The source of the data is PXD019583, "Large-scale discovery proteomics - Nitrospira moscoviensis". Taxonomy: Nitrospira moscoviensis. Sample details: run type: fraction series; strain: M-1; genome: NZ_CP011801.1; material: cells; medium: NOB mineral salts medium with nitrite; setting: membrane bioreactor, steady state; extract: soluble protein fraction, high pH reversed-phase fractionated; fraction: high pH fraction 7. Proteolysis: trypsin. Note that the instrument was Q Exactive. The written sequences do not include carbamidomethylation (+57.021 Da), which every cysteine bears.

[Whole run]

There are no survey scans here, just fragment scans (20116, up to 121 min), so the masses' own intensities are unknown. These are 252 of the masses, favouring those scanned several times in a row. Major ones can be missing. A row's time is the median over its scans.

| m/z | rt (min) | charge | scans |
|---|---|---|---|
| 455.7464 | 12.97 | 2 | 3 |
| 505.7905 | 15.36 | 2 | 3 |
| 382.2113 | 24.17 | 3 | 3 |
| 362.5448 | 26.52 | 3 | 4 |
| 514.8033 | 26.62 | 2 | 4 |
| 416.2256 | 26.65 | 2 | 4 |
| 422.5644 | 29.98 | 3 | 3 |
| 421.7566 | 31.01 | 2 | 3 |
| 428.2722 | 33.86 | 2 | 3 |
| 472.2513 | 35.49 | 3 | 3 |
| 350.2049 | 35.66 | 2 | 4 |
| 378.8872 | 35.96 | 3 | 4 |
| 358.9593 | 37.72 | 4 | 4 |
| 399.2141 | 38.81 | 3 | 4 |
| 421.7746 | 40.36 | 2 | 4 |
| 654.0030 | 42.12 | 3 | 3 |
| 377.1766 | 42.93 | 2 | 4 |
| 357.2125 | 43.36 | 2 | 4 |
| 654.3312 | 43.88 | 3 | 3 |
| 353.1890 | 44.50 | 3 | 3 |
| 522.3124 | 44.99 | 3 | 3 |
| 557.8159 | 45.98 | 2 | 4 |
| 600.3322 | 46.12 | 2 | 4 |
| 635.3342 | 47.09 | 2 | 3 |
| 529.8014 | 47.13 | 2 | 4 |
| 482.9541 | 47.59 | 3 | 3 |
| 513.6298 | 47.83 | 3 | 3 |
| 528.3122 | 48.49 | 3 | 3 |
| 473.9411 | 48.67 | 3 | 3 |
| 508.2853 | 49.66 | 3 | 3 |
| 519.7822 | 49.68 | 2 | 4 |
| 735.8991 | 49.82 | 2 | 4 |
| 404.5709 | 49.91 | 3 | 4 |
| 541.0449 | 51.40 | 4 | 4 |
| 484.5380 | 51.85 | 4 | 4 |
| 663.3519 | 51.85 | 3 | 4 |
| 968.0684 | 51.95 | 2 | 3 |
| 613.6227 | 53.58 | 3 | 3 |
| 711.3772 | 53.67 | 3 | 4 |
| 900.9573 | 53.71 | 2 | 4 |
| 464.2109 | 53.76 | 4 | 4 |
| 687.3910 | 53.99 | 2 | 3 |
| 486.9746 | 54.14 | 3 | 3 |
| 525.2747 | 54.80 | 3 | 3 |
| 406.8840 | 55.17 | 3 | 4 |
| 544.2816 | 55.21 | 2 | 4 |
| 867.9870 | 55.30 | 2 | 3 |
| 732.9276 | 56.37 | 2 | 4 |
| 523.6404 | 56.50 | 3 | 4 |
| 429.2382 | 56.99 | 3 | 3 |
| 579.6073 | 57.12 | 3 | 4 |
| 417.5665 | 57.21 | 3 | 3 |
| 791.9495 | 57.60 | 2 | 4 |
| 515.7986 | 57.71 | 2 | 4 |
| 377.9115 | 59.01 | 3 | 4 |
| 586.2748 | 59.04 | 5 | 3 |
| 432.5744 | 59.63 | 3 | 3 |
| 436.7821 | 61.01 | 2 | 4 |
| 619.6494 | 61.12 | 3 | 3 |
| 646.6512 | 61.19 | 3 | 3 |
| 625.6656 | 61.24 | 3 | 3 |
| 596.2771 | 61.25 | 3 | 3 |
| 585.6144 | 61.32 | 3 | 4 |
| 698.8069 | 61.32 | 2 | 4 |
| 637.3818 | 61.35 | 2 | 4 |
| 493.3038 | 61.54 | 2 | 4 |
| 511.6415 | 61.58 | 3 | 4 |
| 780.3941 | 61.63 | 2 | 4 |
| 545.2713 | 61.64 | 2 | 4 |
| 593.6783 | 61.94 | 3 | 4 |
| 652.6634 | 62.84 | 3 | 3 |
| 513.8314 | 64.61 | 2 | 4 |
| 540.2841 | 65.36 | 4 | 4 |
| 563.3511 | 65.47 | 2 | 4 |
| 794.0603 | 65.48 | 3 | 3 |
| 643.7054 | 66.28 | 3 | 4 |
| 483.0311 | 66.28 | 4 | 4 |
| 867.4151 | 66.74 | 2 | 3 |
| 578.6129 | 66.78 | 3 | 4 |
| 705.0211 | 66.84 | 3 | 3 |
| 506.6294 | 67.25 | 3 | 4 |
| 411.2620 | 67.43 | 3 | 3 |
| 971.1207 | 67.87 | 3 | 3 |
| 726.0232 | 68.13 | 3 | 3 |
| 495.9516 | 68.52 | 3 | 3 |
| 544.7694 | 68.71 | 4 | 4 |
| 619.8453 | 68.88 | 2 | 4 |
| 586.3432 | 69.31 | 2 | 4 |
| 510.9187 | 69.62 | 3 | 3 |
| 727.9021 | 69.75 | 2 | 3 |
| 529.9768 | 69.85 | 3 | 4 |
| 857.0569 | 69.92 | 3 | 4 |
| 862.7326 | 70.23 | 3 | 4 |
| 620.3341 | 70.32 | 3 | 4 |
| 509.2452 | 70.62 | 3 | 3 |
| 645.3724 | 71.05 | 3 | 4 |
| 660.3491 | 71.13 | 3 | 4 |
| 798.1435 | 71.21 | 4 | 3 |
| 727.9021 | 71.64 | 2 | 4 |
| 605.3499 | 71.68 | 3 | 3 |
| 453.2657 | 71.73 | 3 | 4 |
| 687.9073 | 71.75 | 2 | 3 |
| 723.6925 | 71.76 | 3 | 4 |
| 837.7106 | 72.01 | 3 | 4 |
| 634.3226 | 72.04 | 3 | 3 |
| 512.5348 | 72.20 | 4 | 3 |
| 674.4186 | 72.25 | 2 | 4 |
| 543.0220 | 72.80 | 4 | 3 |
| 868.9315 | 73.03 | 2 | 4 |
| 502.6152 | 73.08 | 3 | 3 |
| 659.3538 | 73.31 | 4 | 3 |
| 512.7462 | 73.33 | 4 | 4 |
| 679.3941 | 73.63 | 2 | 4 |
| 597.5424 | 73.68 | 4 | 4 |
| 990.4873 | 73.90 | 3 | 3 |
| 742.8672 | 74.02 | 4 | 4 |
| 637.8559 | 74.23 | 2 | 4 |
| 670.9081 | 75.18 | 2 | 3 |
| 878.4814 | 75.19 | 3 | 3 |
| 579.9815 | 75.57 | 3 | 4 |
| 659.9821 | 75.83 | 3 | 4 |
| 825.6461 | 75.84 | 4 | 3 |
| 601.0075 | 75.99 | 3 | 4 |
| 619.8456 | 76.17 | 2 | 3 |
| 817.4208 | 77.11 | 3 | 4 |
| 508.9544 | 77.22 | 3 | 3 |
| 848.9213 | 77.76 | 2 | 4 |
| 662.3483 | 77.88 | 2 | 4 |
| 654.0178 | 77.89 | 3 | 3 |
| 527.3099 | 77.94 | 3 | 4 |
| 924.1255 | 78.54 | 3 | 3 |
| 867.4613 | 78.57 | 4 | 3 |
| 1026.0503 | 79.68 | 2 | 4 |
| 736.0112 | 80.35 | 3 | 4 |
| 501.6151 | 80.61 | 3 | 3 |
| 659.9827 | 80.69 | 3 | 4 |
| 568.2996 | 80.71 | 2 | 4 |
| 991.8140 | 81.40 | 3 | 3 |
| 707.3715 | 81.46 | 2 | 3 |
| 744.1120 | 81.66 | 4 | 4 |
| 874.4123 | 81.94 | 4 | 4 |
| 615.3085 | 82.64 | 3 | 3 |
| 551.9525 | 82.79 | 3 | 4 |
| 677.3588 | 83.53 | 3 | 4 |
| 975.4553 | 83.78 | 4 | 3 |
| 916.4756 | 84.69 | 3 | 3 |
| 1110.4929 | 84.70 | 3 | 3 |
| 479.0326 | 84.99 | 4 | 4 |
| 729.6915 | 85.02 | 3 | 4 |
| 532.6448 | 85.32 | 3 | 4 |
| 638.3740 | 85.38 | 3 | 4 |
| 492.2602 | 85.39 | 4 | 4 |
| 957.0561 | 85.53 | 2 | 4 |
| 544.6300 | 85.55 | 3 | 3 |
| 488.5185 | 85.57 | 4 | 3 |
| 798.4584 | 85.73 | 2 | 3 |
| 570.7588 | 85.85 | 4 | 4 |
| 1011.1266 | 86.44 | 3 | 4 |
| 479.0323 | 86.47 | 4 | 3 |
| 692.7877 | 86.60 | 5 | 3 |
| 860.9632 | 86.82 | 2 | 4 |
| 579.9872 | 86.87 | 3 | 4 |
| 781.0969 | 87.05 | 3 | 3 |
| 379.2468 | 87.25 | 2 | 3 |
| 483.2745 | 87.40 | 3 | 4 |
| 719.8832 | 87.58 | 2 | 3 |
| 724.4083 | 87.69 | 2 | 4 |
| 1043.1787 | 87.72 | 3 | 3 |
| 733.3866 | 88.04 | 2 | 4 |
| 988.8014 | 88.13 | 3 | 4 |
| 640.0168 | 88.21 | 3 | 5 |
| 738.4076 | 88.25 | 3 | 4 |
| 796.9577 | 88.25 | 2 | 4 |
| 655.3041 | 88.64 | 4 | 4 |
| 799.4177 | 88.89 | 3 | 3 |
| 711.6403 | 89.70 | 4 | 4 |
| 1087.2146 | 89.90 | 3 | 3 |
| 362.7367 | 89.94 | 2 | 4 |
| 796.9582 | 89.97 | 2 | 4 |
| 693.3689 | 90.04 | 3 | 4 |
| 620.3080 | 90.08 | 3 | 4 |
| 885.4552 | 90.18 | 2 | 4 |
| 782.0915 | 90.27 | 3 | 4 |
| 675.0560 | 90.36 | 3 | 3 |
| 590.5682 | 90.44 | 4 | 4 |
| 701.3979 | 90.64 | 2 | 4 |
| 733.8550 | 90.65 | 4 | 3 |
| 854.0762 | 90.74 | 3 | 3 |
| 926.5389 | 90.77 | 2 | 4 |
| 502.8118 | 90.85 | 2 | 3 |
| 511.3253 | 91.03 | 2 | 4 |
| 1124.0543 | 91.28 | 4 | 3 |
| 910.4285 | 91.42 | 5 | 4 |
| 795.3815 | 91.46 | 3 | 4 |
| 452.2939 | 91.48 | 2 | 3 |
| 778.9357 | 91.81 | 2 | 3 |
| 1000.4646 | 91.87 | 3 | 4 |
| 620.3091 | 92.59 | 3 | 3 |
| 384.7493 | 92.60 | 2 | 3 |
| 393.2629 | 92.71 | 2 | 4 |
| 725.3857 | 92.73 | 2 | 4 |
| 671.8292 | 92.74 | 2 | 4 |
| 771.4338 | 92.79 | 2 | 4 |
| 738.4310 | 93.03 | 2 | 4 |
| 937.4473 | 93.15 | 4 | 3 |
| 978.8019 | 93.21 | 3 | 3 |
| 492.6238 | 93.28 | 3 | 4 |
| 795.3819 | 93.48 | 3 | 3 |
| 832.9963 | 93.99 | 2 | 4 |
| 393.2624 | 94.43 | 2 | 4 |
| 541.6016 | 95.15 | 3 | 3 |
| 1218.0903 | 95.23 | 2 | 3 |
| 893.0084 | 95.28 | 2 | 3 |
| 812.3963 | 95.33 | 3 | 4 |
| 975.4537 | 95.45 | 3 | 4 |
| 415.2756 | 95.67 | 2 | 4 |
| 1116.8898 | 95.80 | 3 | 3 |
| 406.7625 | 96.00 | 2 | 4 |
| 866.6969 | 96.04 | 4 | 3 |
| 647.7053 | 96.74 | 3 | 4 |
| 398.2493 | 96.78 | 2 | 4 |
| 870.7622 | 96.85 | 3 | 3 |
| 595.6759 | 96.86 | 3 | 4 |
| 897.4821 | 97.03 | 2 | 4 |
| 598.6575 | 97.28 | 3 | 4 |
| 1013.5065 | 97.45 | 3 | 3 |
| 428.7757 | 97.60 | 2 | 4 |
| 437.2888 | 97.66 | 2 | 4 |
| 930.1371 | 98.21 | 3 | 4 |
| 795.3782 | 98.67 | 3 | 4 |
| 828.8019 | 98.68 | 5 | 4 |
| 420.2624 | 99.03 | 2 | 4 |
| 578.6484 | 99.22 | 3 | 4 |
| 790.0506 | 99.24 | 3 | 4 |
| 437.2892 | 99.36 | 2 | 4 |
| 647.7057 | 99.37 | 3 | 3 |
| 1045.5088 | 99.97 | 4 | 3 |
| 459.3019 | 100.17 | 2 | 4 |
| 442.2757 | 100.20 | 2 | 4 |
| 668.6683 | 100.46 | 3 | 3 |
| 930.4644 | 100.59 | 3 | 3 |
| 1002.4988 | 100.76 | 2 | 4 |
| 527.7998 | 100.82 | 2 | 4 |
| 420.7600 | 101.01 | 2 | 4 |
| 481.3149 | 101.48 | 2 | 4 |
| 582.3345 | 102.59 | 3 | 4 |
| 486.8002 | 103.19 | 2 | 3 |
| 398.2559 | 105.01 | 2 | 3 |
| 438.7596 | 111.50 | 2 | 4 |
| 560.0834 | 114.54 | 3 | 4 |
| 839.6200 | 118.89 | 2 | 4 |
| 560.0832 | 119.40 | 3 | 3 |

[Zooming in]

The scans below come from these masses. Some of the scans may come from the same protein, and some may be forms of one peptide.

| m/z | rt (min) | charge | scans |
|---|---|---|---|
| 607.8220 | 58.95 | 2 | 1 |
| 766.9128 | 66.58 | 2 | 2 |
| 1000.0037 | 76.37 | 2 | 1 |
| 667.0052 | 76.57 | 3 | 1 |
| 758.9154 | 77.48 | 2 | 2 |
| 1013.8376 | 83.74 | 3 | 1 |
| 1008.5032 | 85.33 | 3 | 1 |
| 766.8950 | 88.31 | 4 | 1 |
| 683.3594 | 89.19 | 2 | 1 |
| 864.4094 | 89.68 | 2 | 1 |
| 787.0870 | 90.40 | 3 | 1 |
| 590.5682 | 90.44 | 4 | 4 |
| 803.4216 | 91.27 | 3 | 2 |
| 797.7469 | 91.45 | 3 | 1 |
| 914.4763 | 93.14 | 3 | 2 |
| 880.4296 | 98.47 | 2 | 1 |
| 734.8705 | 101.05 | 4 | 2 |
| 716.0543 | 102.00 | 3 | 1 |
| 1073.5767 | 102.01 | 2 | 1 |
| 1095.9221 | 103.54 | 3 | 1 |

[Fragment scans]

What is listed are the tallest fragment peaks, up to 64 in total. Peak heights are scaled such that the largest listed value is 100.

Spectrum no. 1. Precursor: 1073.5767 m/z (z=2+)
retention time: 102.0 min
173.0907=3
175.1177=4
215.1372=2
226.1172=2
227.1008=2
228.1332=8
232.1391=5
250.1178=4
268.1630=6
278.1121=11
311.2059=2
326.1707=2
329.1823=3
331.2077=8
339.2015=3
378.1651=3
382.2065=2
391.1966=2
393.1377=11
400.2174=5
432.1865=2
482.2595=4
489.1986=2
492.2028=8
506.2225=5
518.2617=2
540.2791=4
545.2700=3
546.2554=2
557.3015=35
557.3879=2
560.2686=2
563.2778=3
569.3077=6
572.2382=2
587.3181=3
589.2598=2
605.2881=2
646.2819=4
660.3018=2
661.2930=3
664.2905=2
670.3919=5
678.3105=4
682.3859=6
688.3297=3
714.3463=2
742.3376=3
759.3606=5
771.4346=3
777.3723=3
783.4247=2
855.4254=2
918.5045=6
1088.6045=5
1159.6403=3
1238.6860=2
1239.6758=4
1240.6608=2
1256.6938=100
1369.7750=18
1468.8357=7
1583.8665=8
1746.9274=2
Suggested sequence: ATINYDVIPAGIFTIPEVGR, probability 0.99
Peak labels: 173.0907 = b2, 175.1177 = y1, 215.1372 = TI internal, 226.1172 = PAG internal, 227.1008 = PE internal, 228.1332 = IN internal, 232.1391 = y2, 250.1178 = NY-CO internal, 268.1630 = b3-H2O, 278.1121 = NY internal, 326.1707 = PEV internal, 329.1823 = TIN internal, 331.2077 = y3, 339.2015 = IPAG internal, 378.1651 = YDV internal, 382.2065 = b4-H2O, 391.1966 = INY internal, 393.1377 = NYD internal, 400.2174 = b4, 492.2028 = NYDV internal, 506.2225 = INYD internal, 540.2791 = y5-NH3, 545.2700 = b5-H2O, 546.2554 = b5-NH3, 557.3015 = y5, 563.2778 = b5, 587.3181 = PAGIFT internal, 660.3018 = b6-H2O, 670.3919 = y6, 678.3105 = b6, 759.3606 = b7-H2O, 771.4346 = y7, 777.3723 = b7, 783.4247 = y15-H2O^2+, 918.5045 = y8, 1088.6045 = y10, 1159.6403 = y11, 1238.6860 = y12-H2O, 1239.6758 = y12-NH3, 1256.6938 = y12, 1369.7750 = y13, 1468.8357 = y14, 1583.8665 = y15, 1746.9274 = y16

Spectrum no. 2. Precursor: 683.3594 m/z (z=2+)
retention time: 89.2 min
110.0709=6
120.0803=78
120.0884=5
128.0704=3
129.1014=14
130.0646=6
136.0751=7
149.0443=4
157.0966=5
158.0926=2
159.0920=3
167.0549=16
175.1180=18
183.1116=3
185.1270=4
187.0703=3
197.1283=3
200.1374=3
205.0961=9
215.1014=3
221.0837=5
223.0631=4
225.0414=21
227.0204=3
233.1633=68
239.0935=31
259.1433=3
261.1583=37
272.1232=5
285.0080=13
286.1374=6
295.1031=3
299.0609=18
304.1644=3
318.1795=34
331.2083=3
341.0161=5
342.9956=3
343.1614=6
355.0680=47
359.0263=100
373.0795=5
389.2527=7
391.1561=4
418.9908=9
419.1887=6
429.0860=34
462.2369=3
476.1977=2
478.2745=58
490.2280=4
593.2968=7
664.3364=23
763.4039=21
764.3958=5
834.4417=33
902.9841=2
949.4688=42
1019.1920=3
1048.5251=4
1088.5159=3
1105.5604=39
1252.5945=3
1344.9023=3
Suggested sequence: LFGVDAVADFGVR, probability 0.99
Peak labels: 120.0803 = Imm-F, 129.1014 = GV-CO internal, 157.0966 = GV internal, 158.0926 = y1-NH3, 175.1180 = y1, 187.0703 = DA internal, 205.0961 = FG internal, 215.1014 = VD internal, 233.1633 = a2, 261.1583 = b2, 272.1232 = GVD internal, 286.1374 = VDA internal, 304.1644 = FGV internal, 318.1795 = b3, 331.2083 = y3, 343.1614 = GVDA internal, 391.1561 = ADFG internal, 419.1887 = FGVD internal, 478.2745 = y4, 593.2968 = y5, 664.3364 = y6, 763.4039 = y7, 834.4417 = y8, 949.4688 = y9, 1105.5604 = y11

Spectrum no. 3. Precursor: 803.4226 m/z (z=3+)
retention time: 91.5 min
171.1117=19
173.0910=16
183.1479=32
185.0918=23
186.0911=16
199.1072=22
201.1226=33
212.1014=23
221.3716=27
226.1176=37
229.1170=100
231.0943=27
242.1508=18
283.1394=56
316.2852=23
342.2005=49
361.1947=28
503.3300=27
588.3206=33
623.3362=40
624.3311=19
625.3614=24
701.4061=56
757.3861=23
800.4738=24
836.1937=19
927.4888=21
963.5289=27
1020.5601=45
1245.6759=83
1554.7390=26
Suggested sequence: VEIVTTTPSSM(ox)PQGYVIQVWR at M+1, probability 0.90
Peak labels: 171.1117 = TP-CO internal, 185.0918 = PS internal, 199.1072 = TP internal, 201.1226 = a2, 226.1176 = PQ internal, 229.1170 = b2, 242.1508 = IQ internal, 283.1394 = PQG internal, 342.2005 = b3, 361.1947 = y2, 588.3206 = y4, 623.3362 = y10^2+, 701.4061 = y5, 800.4738 = y6, 963.5289 = y7, 1020.5601 = y8, 1245.6759 = y10

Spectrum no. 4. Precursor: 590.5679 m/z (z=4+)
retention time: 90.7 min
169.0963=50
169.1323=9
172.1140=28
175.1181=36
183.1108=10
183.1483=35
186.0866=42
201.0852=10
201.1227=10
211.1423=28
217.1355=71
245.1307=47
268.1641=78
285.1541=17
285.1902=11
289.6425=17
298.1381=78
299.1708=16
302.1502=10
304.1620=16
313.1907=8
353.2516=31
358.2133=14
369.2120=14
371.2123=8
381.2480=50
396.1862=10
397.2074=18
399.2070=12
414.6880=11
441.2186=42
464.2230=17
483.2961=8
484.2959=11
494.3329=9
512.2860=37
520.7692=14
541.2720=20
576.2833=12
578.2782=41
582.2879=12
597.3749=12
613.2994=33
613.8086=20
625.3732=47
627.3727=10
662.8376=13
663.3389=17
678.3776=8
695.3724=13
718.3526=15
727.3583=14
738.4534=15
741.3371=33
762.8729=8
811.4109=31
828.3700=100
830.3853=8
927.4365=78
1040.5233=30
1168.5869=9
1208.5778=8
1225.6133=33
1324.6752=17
Suggested sequence: MILPLGLPAEVGQIVSYHHER, probability 0.99
Peak labels: 169.0963 = PA internal, 175.1181 = y1, 183.1483 = LP-CO internal, 186.0866 = GQ internal, 201.0852 = AE internal, 211.1423 = LP internal, 217.1355 = a2, 245.1307 = b2, 268.1641 = PLG internal, 285.1541 = VGQ internal, 289.6425 = y4^2+, 298.1381 = PAE internal, 299.1708 = GQI internal, 304.1620 = y2, 358.2133 = b3, 381.2480 = LPLG internal, 397.2074 = PAEV internal, 414.6880 = y6^2+, 441.2186 = y3, 464.2230 = y7^2+, 520.7692 = y8^2+, 541.2720 = y14^3+, 576.2833 = y9-NH3^2+, 578.2782 = y4, 582.2879 = PAEVGQ internal, 597.3749 = a6, 613.2994 = y10^2+, 625.3732 = b6, 662.8376 = y11^2+, 663.3389 = y11^2+ 13C, 718.3526 = y12-H2O^2+, 727.3583 = y12^2+, 738.4534 = b7, 741.3371 = y5, 762.8729 = y13^2+, 811.4109 = y14^2+, 828.3700 = y6, 927.4365 = y7, 1040.5233 = y8, 1168.5869 = y9, 1208.5778 = y10-NH3, 1225.6133 = y10, 1324.6752 = y11

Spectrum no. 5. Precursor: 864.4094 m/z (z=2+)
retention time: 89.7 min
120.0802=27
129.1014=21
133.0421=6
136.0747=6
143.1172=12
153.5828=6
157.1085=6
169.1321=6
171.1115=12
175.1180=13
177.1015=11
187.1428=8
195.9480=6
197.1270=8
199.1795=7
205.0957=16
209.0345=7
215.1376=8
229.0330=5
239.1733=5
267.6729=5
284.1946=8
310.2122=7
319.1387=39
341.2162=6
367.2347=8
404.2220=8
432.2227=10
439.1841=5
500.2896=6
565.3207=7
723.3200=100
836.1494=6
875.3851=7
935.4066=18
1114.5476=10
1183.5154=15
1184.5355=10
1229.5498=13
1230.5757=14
Suggested sequence: GFNLITFPDPAYCGR, probability 0.99
Peak labels: 120.0802 = Imm-F, 133.0421 = Imm-C(cam), 136.0747 = Imm-Y, 157.1085 = y1-H2O, 175.1180 = y1, 177.1015 = a2, 187.1428 = IT-CO internal, 197.1270 = IT-H2O internal, 205.0957 = b2, 215.1376 = IT internal, 319.1387 = b3, 341.2162 = NLI internal, 432.2227 = b4, 723.3200 = y6, 935.4066 = y8, 1183.5154 = y10

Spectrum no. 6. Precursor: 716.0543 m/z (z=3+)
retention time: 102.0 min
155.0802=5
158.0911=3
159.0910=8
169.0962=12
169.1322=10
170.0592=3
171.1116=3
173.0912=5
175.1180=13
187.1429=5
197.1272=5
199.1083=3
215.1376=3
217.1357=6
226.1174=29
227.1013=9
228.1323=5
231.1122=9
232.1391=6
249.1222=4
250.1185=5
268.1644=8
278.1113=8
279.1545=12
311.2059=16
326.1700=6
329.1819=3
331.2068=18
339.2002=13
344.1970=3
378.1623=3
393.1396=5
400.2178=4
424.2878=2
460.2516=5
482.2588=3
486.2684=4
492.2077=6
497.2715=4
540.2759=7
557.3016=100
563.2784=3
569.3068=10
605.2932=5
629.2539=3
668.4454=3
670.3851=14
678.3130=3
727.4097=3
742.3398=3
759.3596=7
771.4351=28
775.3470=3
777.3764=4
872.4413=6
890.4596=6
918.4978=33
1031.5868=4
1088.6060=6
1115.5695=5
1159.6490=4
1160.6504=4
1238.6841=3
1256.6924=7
The same neutral mass as scan 1, in a different charge state and at about the same time. Shared peaks include scan 1's y3, y5, y6, y7, y8, y10, y11 and y12.
Suggested sequence: ATINYDVIPAGIFTIPEVGR, probability 0.99
Peak labels: 155.0802 = b2-H2O, 158.0911 = y1-NH3, 169.0962 = PA internal, 171.1116 = GI internal, 173.0912 = b2, 175.1180 = y1, 187.1429 = TI-CO internal, 197.1272 = TI-H2O internal, 199.1083 = PE-CO internal, 215.1376 = TI internal, 226.1174 = PAG internal, 227.1013 = PE internal, 228.1323 = IN internal, 231.1122 = FT-H2O internal, 232.1391 = y2, 249.1222 = FT internal, 250.1185 = NY-CO internal, 268.1644 = b3-H2O, 278.1113 = NY internal, 279.1545 = y5^2+, 326.1700 = PEV internal, 329.1819 = TIN internal, 331.2068 = y3, 339.2002 = IPAG internal, 378.1623 = YDV internal, 393.1396 = NYD internal, 400.2178 = b4, 460.2516 = y4, 486.2684 = PAGIF internal, 492.2077 = NYDV internal, 540.2759 = y5-NH3, 557.3016 = y5, 563.2784 = b5, 670.3851 = y6, 678.3130 = b6, 759.3596 = b7-H2O, 771.4351 = y7, 777.3764 = b7, 872.4413 = b8-H2O, 890.4596 = b8, 918.4978 = y8, 1031.5868 = y9, 1088.6060 = y10, 1115.5695 = b11, 1159.6490 = y11, 1160.6504 = y11 13C, 1238.6841 = y12-H2O, 1256.6924 = y12

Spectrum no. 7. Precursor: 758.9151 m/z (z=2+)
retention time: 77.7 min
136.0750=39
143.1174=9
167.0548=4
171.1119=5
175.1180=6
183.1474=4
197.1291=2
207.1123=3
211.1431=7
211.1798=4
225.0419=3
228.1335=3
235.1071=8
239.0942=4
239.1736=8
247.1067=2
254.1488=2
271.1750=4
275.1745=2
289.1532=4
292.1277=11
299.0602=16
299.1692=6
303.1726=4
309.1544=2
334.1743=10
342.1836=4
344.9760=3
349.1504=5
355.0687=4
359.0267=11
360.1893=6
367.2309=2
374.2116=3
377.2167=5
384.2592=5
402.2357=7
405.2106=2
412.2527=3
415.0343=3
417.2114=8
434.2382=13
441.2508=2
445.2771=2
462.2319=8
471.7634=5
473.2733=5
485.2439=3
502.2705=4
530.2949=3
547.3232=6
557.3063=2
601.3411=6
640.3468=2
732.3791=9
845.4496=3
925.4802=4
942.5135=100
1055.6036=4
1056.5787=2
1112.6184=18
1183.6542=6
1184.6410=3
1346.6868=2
Suggested sequence: GIYAGLPLMVQAGAR, probability 0.99
Peak labels: 136.0750 = Imm-Y, 143.1174 = a2, 171.1119 = b2, 175.1180 = y1, 183.1474 = LP-CO internal, 207.1123 = YA-CO internal, 211.1431 = LP internal, 228.1335 = VQ internal, 235.1071 = YA internal, 292.1277 = YAG internal, 299.1692 = VQA internal, 303.1726 = y3, 334.1743 = b3, 342.1836 = PLM internal, 374.2116 = y4, 377.2167 = a4, 405.2106 = b4, 434.2382 = a5, 441.2508 = PLMV internal, 462.2319 = b5, 471.7634 = y9^2+, 485.2439 = y5-NH3, 502.2705 = y5, 557.3063 = b6-H2O, 601.3411 = y6, 640.3468 = PLMVQA internal, 732.3791 = y7, 925.4802 = y9-NH3, 942.5135 = y9, 1055.6036 = y10, 1112.6184 = y11, 1183.6542 = y12

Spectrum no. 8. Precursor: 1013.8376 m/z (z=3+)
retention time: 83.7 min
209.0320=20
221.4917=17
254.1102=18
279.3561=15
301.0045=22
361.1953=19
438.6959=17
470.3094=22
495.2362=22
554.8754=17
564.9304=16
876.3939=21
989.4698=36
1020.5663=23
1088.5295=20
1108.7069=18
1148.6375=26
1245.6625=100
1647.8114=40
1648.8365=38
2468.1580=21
Suggested sequence: M(ox)ENTRVEIVTTTPSSMPQGYVIQVWR at M+1, probability 0.90
Peak labels: 361.1953 = y2, 438.6959 = b7^2+, 495.2362 = b8^2+, 876.3939 = b7, 989.4698 = b8, 1020.5663 = y8, 1088.5295 = b9, 1148.6375 = y9, 1245.6625 = y10, 1647.8114 = y14

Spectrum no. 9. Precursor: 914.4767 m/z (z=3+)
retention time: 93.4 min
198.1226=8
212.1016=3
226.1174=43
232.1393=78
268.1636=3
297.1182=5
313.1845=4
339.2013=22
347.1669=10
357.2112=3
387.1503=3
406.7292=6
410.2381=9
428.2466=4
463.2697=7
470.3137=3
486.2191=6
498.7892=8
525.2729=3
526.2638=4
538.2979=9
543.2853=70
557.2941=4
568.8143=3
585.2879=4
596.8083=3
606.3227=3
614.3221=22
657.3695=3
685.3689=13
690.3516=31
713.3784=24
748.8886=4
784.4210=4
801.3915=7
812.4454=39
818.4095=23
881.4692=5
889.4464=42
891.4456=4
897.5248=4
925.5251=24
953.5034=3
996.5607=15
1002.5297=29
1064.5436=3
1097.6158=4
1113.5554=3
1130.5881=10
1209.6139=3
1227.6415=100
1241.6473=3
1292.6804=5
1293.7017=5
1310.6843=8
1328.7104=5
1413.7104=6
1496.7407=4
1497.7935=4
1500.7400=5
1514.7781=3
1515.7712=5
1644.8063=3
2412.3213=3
Suggested sequence: KVEADAVVIATGSSWPQLAQFPVDGR, probability 0.99
Peak labels: 198.1226 = PQ-CO internal, 226.1174 = PQ internal, 232.1393 = y2, 313.1845 = QLA internal, 339.2013 = b3-H2O, 347.1669 = y3, 357.2112 = b3, 387.1503 = EADA internal, 406.7292 = b8^2+, 410.2381 = b4-H2O, 428.2466 = b4, 463.2697 = b9^2+, 498.7892 = b10^2+, 526.2638 = y5-NH3, 538.2979 = PQLAQ internal, 543.2853 = y5, 568.8143 = b12-H2O^2+, 690.3516 = y6, 713.3784 = b7, 748.8886 = b15-H2O^2+, 801.3915 = y7-NH3, 812.4454 = b8, 818.4095 = y7, 889.4464 = y8, 925.5251 = b9, 953.5034 = b19-H2O^2+, 996.5607 = b10, 1002.5297 = y9, 1064.5436 = y20^2+, 1097.6158 = b11, 1113.5554 = y10-NH3, 1130.5881 = y10, 1209.6139 = y11-H2O, 1227.6415 = y11, 1310.6843 = b14-H2O, 1328.7104 = b14, 1413.7104 = y12, 1500.7400 = y13, 1514.7781 = b15, 1515.7712 = b15 13C, 1644.8063 = y15

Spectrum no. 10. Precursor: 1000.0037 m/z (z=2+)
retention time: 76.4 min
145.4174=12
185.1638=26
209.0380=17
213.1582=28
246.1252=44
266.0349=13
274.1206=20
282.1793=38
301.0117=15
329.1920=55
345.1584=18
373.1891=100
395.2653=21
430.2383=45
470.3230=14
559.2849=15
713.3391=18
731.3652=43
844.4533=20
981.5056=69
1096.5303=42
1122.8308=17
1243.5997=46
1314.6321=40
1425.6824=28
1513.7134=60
Suggested sequence: IVCIAQAFDHLTAETPGR, probability 0.99
Peak labels: 185.1638 = a2, 213.1582 = b2, 246.1252 = CI-CO internal, 274.1206 = CI internal, 329.1920 = y3, 345.1584 = CIA internal, 373.1891 = b3, 430.2383 = y4, 559.2849 = y5, 713.3391 = y13-NH3^2+, 731.3652 = y7, 844.4533 = y8, 981.5056 = y9, 1096.5303 = y10, 1243.5997 = y11, 1314.6321 = y12, 1425.6824 = y13-NH3, 1513.7134 = y14

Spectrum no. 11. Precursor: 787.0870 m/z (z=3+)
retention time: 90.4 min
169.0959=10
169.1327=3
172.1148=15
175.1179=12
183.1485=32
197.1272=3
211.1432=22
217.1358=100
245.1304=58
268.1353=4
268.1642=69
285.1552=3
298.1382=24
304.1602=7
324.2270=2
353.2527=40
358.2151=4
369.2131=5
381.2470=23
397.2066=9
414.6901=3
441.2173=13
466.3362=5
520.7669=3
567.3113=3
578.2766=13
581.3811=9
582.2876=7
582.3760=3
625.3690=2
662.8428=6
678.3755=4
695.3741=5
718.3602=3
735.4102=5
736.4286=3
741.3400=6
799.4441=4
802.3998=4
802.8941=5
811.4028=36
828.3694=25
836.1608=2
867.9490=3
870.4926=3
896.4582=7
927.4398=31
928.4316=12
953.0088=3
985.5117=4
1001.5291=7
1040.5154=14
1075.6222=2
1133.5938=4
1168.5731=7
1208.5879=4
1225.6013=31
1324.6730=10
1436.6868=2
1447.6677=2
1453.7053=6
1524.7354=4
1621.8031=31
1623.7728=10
Same neutral mass as scan 4, in a different charge state and at about the same time. The peaks in common include scan 4's y7, y8, y8^2+, y9, y10, y11, y11^2+ and y14^2+.
Suggested sequence: MILPLGLPAEVGQIVSYHHER, probability 0.99
Peak labels: 169.0959 = PA internal, 175.1179 = y1, 183.1485 = LP-CO internal, 211.1432 = LP internal, 217.1358 = a2, 245.1304 = b2, 268.1642 = PLG internal, 285.1552 = VGQ internal, 298.1382 = PAE internal, 304.1602 = y2, 324.2270 = ILP internal, 358.2151 = b3, 381.2470 = LPLG internal, 397.2066 = PAEV internal, 414.6901 = y6^2+, 441.2173 = y3, 520.7669 = y8^2+, 578.2766 = y4, 582.2876 = PAEVGQ internal, 625.3690 = b6, 662.8428 = y11^2+, 718.3602 = y12-H2O^2+, 741.3400 = y5, 802.3998 = y14-H2O^2+, 802.8941 = y14-NH3^2+, 811.4028 = y14^2+, 828.3694 = y6, 867.9490 = y15^2+, 896.4582 = y16^2+, 927.4398 = y7, 953.0088 = y17^2+, 1001.5291 = y18^2+, 1040.5154 = y8, 1168.5731 = y9, 1208.5879 = y10-NH3, 1225.6013 = y10, 1324.6730 = y11, 1436.6868 = y12-NH3, 1453.7053 = y12, 1524.7354 = y13, 1621.8031 = y14

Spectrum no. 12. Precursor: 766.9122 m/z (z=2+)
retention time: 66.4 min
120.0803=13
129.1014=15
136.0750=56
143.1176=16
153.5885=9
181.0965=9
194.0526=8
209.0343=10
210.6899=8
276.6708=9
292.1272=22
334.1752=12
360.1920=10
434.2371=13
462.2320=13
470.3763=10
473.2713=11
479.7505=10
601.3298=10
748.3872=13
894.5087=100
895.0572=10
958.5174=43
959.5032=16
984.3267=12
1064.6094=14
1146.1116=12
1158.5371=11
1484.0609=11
Relative to scan 7, the neutral mass is about 15.99 Da heavier. The peaks in common include that scan's b3, b5 and y6. Shifted by that mass: that scan's y7 to 748.3872, y9 to 958.5174.
Suggested sequence: GIYAGLPLM(ox)VQAGAR, probability 0.90
Peak labels: 136.0750 = Imm-Y, 143.1176 = a2, 292.1272 = YAG internal, 334.1752 = b3, 360.1920 = LM(ox)V internal, 434.2371 = a5, 462.2320 = b5, 601.3298 = y6, 748.3872 = y7, 894.5087 = y9-CH4SO, 958.5174 = y9

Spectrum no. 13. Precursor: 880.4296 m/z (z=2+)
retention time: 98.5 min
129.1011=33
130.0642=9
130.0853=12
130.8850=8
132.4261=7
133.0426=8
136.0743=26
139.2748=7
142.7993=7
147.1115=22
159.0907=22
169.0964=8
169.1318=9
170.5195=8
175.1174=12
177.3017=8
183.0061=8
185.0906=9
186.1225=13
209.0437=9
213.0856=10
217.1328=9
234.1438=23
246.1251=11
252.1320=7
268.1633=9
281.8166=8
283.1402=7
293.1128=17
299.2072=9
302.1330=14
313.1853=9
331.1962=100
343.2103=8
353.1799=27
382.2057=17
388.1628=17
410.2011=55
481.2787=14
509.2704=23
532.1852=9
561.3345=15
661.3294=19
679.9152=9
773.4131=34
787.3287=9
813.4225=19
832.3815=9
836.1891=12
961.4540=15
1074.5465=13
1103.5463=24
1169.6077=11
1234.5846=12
Suggested sequence: QALGGVCLNWGCIPSK, probability 0.99
Peak labels: 129.1011 = y1-H2O, 130.0853 = y1-NH3, 133.0426 = Imm-C(cam), 147.1115 = y1, 159.0907 = Imm-W, 185.0906 = PS internal, 234.1438 = y2, 313.1853 = b3, 331.1962 = y3, 353.1799 = b4-NH3, 388.1628 = CLN internal, 410.2011 = b5-NH3, 509.2704 = b6-NH3, 661.3294 = y6, 961.4540 = y8, 1074.5465 = y9

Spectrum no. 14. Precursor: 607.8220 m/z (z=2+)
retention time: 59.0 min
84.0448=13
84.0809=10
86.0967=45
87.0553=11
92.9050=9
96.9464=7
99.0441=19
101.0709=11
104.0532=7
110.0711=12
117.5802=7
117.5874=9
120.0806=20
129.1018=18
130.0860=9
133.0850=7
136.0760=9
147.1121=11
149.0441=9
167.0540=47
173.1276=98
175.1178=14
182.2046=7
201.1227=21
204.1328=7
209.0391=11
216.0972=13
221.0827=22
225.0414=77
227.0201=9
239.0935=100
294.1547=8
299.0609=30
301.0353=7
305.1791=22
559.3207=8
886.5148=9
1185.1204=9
Suggested sequence: SINTTFFVTGK, probability 0.90
Peak labels: 84.0809 = Imm-K-NH3, 86.0967 = Imm-L/I, 87.0553 = Imm-N, 120.0806 = Imm-F, 129.1018 = y1-H2O, 130.0860 = y1-NH3, 147.1121 = y1, 173.1276 = a2, 201.1227 = b2, 204.1328 = y2, 305.1791 = y3

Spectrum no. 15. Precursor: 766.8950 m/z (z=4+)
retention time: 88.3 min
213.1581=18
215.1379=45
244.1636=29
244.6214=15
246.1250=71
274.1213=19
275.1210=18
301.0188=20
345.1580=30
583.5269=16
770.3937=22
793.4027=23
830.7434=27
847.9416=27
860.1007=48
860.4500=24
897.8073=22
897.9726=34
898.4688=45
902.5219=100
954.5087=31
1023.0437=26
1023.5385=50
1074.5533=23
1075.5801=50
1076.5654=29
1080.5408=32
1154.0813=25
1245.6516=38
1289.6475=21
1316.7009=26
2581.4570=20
Suggested sequence: IVCIAQAFDHLTAETPGRSPLPIDDAVR at M+2, probability 0.80; alternatively IVCIAQ(deam)AFDHLTAETPGRSPLPIDDAVR at M+1, probability 0.10
The 1 Da shift has two readings: isotope or deamidation.
Peak labels (top candidate): 213.1581 = b2, 793.4027 = y22^3+, 897.9726 = y17^2+, 898.4688 = y17^2+ 13C, 954.5087 = y18^2+, 1023.0437 = y19^2+, 1023.5385 = y19^2+ 13C, 1080.5408 = y20^2+, 1154.0813 = y21^2+

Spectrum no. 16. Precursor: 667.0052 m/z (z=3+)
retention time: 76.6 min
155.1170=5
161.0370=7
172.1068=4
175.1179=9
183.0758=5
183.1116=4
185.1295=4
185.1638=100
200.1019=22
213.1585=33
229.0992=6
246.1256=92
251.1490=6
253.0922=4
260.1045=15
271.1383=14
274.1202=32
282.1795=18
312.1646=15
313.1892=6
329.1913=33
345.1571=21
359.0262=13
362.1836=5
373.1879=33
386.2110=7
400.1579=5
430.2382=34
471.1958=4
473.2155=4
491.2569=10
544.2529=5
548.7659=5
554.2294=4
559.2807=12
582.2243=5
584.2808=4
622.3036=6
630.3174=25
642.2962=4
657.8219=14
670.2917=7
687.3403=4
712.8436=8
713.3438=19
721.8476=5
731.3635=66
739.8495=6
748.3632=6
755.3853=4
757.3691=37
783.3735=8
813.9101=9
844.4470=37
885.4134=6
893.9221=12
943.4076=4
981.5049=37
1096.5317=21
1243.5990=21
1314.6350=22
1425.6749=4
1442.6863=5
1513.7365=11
The same neutral mass as scan 10, in a different charge state and at about the same time. Recurring here: that scan's y5, y7, y8, y9, y10, y11, y12 and y14.
Suggested sequence: IVCIAQAFDHLTAETPGR, probability 0.99
Peak labels: 172.1068 = AQ-CO internal, 175.1179 = y1, 185.1638 = a2, 200.1019 = AQ internal, 213.1585 = b2, 246.1256 = CI-CO internal, 251.1490 = HL internal, 253.0922 = DH internal, 260.1045 = VC internal, 271.1383 = y5-H2O^2+, 274.1202 = CI internal, 312.1646 = y3-NH3, 329.1913 = y3, 345.1571 = CIA internal, 373.1879 = b3, 400.1579 = FDH internal, 430.2382 = y4, 471.1958 = AFDH internal, 473.2155 = CIAQ internal, 491.2569 = y9^2+, 548.7659 = y10^2+, 559.2807 = y5, 622.3036 = y11^2+, 630.3174 = y6, 657.8219 = y12^2+, 712.8436 = y13-H2O^2+, 721.8476 = y13^2+, 731.3635 = y7, 748.3632 = y14-H2O^2+, 757.3691 = y14^2+, 813.9101 = y15^2+, 844.4470 = y8, 885.4134 = y16-NH3^2+, 893.9221 = y16^2+, 981.5049 = y9, 1096.5317 = y10, 1243.5990 = y11, 1314.6350 = y12, 1425.6749 = y13-NH3, 1442.6863 = y13, 1513.7365 = y14

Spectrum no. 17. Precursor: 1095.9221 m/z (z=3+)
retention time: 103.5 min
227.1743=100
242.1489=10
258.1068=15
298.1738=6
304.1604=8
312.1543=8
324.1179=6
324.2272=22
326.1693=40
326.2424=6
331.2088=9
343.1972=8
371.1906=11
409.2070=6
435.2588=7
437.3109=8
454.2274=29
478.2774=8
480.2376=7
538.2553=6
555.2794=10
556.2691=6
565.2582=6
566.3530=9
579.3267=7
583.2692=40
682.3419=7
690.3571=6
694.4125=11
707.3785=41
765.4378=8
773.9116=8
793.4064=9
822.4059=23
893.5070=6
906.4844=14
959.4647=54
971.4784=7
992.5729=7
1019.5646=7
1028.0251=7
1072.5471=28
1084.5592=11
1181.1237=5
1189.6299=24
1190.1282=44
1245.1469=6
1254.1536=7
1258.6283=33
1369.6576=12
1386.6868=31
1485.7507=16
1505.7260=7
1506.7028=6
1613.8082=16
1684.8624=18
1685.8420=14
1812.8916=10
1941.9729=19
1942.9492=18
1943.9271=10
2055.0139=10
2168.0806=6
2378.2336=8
Suggested sequence: LIVPDLQEPILIEQAQVQWIHDQTFGVR, probability 0.99
Peak labels: 227.1743 = b2, 242.1489 = LQ internal, 258.1068 = QE internal, 312.1543 = VPD internal, 324.2272 = PIL internal, 326.1693 = PDL internal, 326.2424 = b3, 331.2088 = y3, 371.1906 = LQE internal, 437.3109 = PILI internal, 454.2274 = PDLQ internal, 478.2774 = y4, 480.2376 = y8^2+, 566.3530 = PILIE internal, 579.3267 = y5, 583.2692 = PDLQE internal, 690.3571 = y6-NH3, 694.4125 = PILIEQ internal, 707.3785 = y6, 822.4059 = y7, 959.4647 = y8, 971.4784 = y16^2+, 1028.0251 = y17^2+, 1072.5471 = y9, 1084.5592 = y18^2+, 1181.1237 = y20-NH3^2+, 1189.6299 = y20^2+, 1190.1282 = y20^2+ 13C, 1245.1469 = y21-H2O^2+, 1254.1536 = y21^2+, 1258.6283 = y10, 1369.6576 = y11-NH3, 1386.6868 = y11, 1485.7507 = y12, 1613.8082 = y13, 1684.8624 = y14, 1812.8916 = y15, 1941.9729 = y16, 2055.0139 = y17, 2378.2336 = y20

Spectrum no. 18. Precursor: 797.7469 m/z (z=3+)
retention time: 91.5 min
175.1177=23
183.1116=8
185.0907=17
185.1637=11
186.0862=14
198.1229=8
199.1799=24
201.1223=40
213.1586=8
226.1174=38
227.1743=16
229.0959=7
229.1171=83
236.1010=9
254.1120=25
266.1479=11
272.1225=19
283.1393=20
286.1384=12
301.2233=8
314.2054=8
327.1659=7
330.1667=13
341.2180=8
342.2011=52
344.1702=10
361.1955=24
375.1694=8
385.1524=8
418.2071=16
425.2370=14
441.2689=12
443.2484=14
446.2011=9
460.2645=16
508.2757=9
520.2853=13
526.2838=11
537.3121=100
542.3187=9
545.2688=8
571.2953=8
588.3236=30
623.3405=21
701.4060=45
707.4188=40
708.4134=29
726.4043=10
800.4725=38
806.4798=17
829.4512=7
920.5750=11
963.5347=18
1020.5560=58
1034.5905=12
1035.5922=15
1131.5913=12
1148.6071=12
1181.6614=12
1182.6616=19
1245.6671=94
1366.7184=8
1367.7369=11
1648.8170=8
Suggested sequence: VEIVTTTPSSMPQGYVIQVWR, probability 0.99
Peak labels: 175.1177 = y1, 185.0907 = PS internal, 185.1637 = IV-CO internal, 186.0862 = QG internal, 198.1229 = PQ-CO internal, 201.1223 = a2, 213.1586 = IV internal, 226.1174 = PQ internal, 229.1171 = b2, 254.1120 = PSS-H2O internal, 272.1225 = PSS internal, 283.1393 = PQG internal, 286.1384 = TPS internal, 314.2054 = a3, 341.2180 = VIQ internal, 342.2011 = b3, 344.1702 = y2-NH3, 361.1955 = y2, 441.2689 = b4, 443.2484 = EIVT internal, 446.2011 = PQGY internal, 460.2645 = y3, 542.3187 = b5, 545.2688 = PQGYV internal, 571.2953 = y4-NH3, 588.3236 = y4, 623.3405 = y10^2+, 701.4060 = y5, 726.4043 = b7-H2O, 800.4725 = y6, 963.5347 = y7, 1020.5560 = y8, 1131.5913 = y9-NH3, 1148.6071 = y9, 1245.6671 = y10
Another precursor seems to contribute: LLGQFDLVGIPPAPR, charge 2, m/z 796.96; its peaks: 227.1743 = b2, 537.3121 = y5, 707.4188 = y7, 806.4798 = y8, 1034.5905 = y10, 1181.6614 = y11

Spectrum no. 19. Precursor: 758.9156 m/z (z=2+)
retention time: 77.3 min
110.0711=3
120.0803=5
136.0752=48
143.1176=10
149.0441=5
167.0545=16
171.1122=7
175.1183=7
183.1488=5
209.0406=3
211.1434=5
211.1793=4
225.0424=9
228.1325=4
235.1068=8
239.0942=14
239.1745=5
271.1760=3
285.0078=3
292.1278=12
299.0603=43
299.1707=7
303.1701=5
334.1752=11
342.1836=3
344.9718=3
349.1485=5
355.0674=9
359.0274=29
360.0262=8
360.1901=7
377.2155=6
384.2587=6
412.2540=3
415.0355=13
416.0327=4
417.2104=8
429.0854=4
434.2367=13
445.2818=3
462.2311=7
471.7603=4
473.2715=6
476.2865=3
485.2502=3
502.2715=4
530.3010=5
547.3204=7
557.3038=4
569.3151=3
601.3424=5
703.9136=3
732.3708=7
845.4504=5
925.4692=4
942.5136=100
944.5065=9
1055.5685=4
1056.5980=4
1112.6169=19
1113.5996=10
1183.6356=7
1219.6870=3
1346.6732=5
The same precursor as scan 7 and at about the same time. Recurring here: that scan's b5, y1, y5, y6, y7, y9, y9^2+ and y11.
Suggested sequence: GIYAGLPLMVQAGAR, probability 0.99
Peak labels: 136.0752 = Imm-Y, 143.1176 = a2, 171.1122 = b2, 175.1183 = y1, 183.1488 = LP-CO internal, 211.1434 = LP internal, 228.1325 = VQ internal, 235.1068 = YA internal, 292.1278 = YAG internal, 299.1707 = VQA internal, 334.1752 = b3, 342.1836 = PLM internal, 434.2367 = a5, 462.2311 = b5, 471.7603 = y9^2+, 485.2502 = y5-NH3, 502.2715 = y5, 557.3038 = b6-H2O, 601.3424 = y6, 732.3708 = y7, 845.4504 = y8, 942.5136 = y9, 1112.6169 = y11

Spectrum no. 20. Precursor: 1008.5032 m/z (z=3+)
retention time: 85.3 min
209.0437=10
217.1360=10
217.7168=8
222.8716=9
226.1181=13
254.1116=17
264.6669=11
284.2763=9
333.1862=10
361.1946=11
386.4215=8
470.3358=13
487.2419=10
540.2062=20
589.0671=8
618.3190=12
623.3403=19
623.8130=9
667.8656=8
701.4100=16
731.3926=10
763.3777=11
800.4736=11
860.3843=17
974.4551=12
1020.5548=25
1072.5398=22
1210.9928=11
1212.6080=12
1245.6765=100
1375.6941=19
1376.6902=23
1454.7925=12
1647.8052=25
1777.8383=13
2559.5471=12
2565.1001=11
Suggested sequence: MENTRVEIVTTTPSSMPQGYVIQVWR at M+1, probability 0.90
Peak labels: 226.1181 = PQ internal, 361.1946 = y2, 487.2419 = b8^2+, 623.3403 = y10^2+, 701.4100 = y5, 800.4736 = y6, 860.3843 = b7, 1020.5548 = y8, 1072.5398 = b9, 1245.6765 = y10, 1375.6941 = b12, 1376.6902 = y11, 1647.8052 = y14, 1777.8383 = b16

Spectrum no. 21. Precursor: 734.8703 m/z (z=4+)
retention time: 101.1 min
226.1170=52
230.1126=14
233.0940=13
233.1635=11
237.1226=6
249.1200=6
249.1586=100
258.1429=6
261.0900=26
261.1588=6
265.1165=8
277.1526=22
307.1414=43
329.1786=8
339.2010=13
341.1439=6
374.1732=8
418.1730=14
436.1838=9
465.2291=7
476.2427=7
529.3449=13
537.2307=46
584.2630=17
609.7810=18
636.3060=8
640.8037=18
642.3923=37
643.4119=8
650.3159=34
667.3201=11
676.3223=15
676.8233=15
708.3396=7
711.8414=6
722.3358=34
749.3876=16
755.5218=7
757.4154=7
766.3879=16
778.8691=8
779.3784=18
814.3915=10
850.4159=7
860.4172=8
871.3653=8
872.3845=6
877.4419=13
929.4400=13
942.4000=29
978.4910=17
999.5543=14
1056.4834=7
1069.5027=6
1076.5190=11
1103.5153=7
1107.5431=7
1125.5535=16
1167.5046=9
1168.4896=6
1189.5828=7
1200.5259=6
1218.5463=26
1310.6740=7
Suggested sequence: YIAGQAHSQFDPQLAALFTQVITECK, probability 0.99
Peak labels: 226.1170 = PQ internal, 230.1126 = TQ internal, 233.1635 = LF-CO internal, 249.1200 = FT internal, 249.1586 = a2, 261.1588 = LF internal, 277.1526 = b2, 307.1414 = y2, 329.1786 = TQV internal, 339.2010 = PQL internal, 341.1439 = DPQ internal, 418.1730 = y3-H2O, 436.1838 = y3, 537.2307 = y4, 609.7810 = b11^2+, 650.3159 = y5, 722.3358 = b13^2+, 749.3876 = y6, 778.8691 = b14^2+, 814.3915 = b15^2+, 860.4172 = y7-NH3, 877.4419 = y7, 978.4910 = y8, 1103.5153 = b10, 1107.5431 = y9-H2O, 1125.5535 = y9, 1200.5259 = b11-H2O, 1218.5463 = b11

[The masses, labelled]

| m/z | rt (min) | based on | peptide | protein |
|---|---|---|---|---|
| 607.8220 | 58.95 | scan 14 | SINTTFFVTGK | fecA |
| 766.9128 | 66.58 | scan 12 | GIYAGLPLM(ox)VQAGAR | fecA |
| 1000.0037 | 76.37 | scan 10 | IVCIAQAFDHLTAETPGR | Putative Response regulator with HD domain (A0A0K2GAG8) |
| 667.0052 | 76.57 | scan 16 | IVCIAQAFDHLTAETPGR | Putative Response regulator with HD domain (A0A0K2GAG8) |
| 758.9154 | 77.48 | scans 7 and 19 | GIYAGLPLMVQAGAR | fecA |
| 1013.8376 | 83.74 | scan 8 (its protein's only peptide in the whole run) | M(ox)ENTRVEIVTTTPSSMPQGYVIQVWR at M+1 | Uncharacterized protein (A0A0K2GEK4) (rests on one peptide) |
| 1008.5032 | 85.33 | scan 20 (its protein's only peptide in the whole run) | MENTRVEIVTTTPSSMPQGYVIQVWR at M+1 | Uncharacterized protein (A0A0K2GEK4) (rests on one peptide) |
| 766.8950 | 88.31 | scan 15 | IVCIAQAFDHLTAETPGRSPLPIDDAVR at M+2 (uncertain) | Putative Response regulator with HD domain (A0A0K2GAG8) |
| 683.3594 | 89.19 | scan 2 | LFGVDAVADFGVR | fecA |
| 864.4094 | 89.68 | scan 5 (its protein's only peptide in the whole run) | GFNLITFPDPAYCGR | Uncharacterized protein (A0A0K2GGG6) (rests on one peptide) |
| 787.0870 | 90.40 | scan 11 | MILPLGLPAEVGQIVSYHHER | Putative Response regulator with HD domain (A0A0K2GAG8) |
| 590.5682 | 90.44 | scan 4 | MILPLGLPAEVGQIVSYHHER | Putative Response regulator with HD domain (A0A0K2GAG8) |
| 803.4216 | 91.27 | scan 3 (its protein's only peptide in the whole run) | VEIVTTTPSSM(ox)PQGYVIQVWR at M+1 | Uncharacterized protein (A0A0K2GEK4) (rests on one peptide) |
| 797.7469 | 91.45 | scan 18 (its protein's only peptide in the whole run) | VEIVTTTPSSMPQGYVIQVWR | Uncharacterized protein (A0A0K2GEK4) (rests on one peptide) |
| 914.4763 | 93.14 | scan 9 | KVEADAVVIATGSSWPQLAQFPVDGR | lpd |
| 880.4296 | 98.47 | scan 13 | QALGGVCLNWGCIPSK | lpd |
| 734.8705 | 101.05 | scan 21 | YIAGQAHSQFDPQLAALFTQVITECK | Putative Response regulator with HD domain (A0A0K2GAG8) |
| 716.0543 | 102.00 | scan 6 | ATINYDVIPAGIFTIPEVGR | lpd |
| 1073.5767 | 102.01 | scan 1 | ATINYDVIPAGIFTIPEVGR | lpd |
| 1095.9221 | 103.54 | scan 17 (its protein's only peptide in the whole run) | LIVPDLQEPILIEQAQVQWIHDQTFGVR | PilZ domain-containing protein (A0A0K2GCM3) (rests on one peptide) |

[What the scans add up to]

- Scans 1, 6, 9 and 13: 3 peptides of Dihydrolipoyl dehydrogenase (lpd, A0A0K2GBB3). These scans cover residues 36-51, 134-159 and 336-355 of its 477 residues.
- Scans 2, 7, 12, 14 and 19: 3 peptides of Iron(III) dicitrate transport protein FecA (fecA, A0A0K2G9R9). These scans cover residues 431-443, 769-779 and 793-807 of its 810 residues.
- Scans 3, 8, 18 and 20: 2 peptides of Uncharacterized protein (NITMOv2_2883, A0A0K2GEK4). These scans cover residues 101-126 of its 388 residues.
- Scans 4, 10, 11, 15, 16 and 21: 4 peptides of Putative Response regulator with HD domain (NITMOv2_1447, A0A0K2GAG8). These scans cover residues 268-288 and 309-362 of its 380 residues.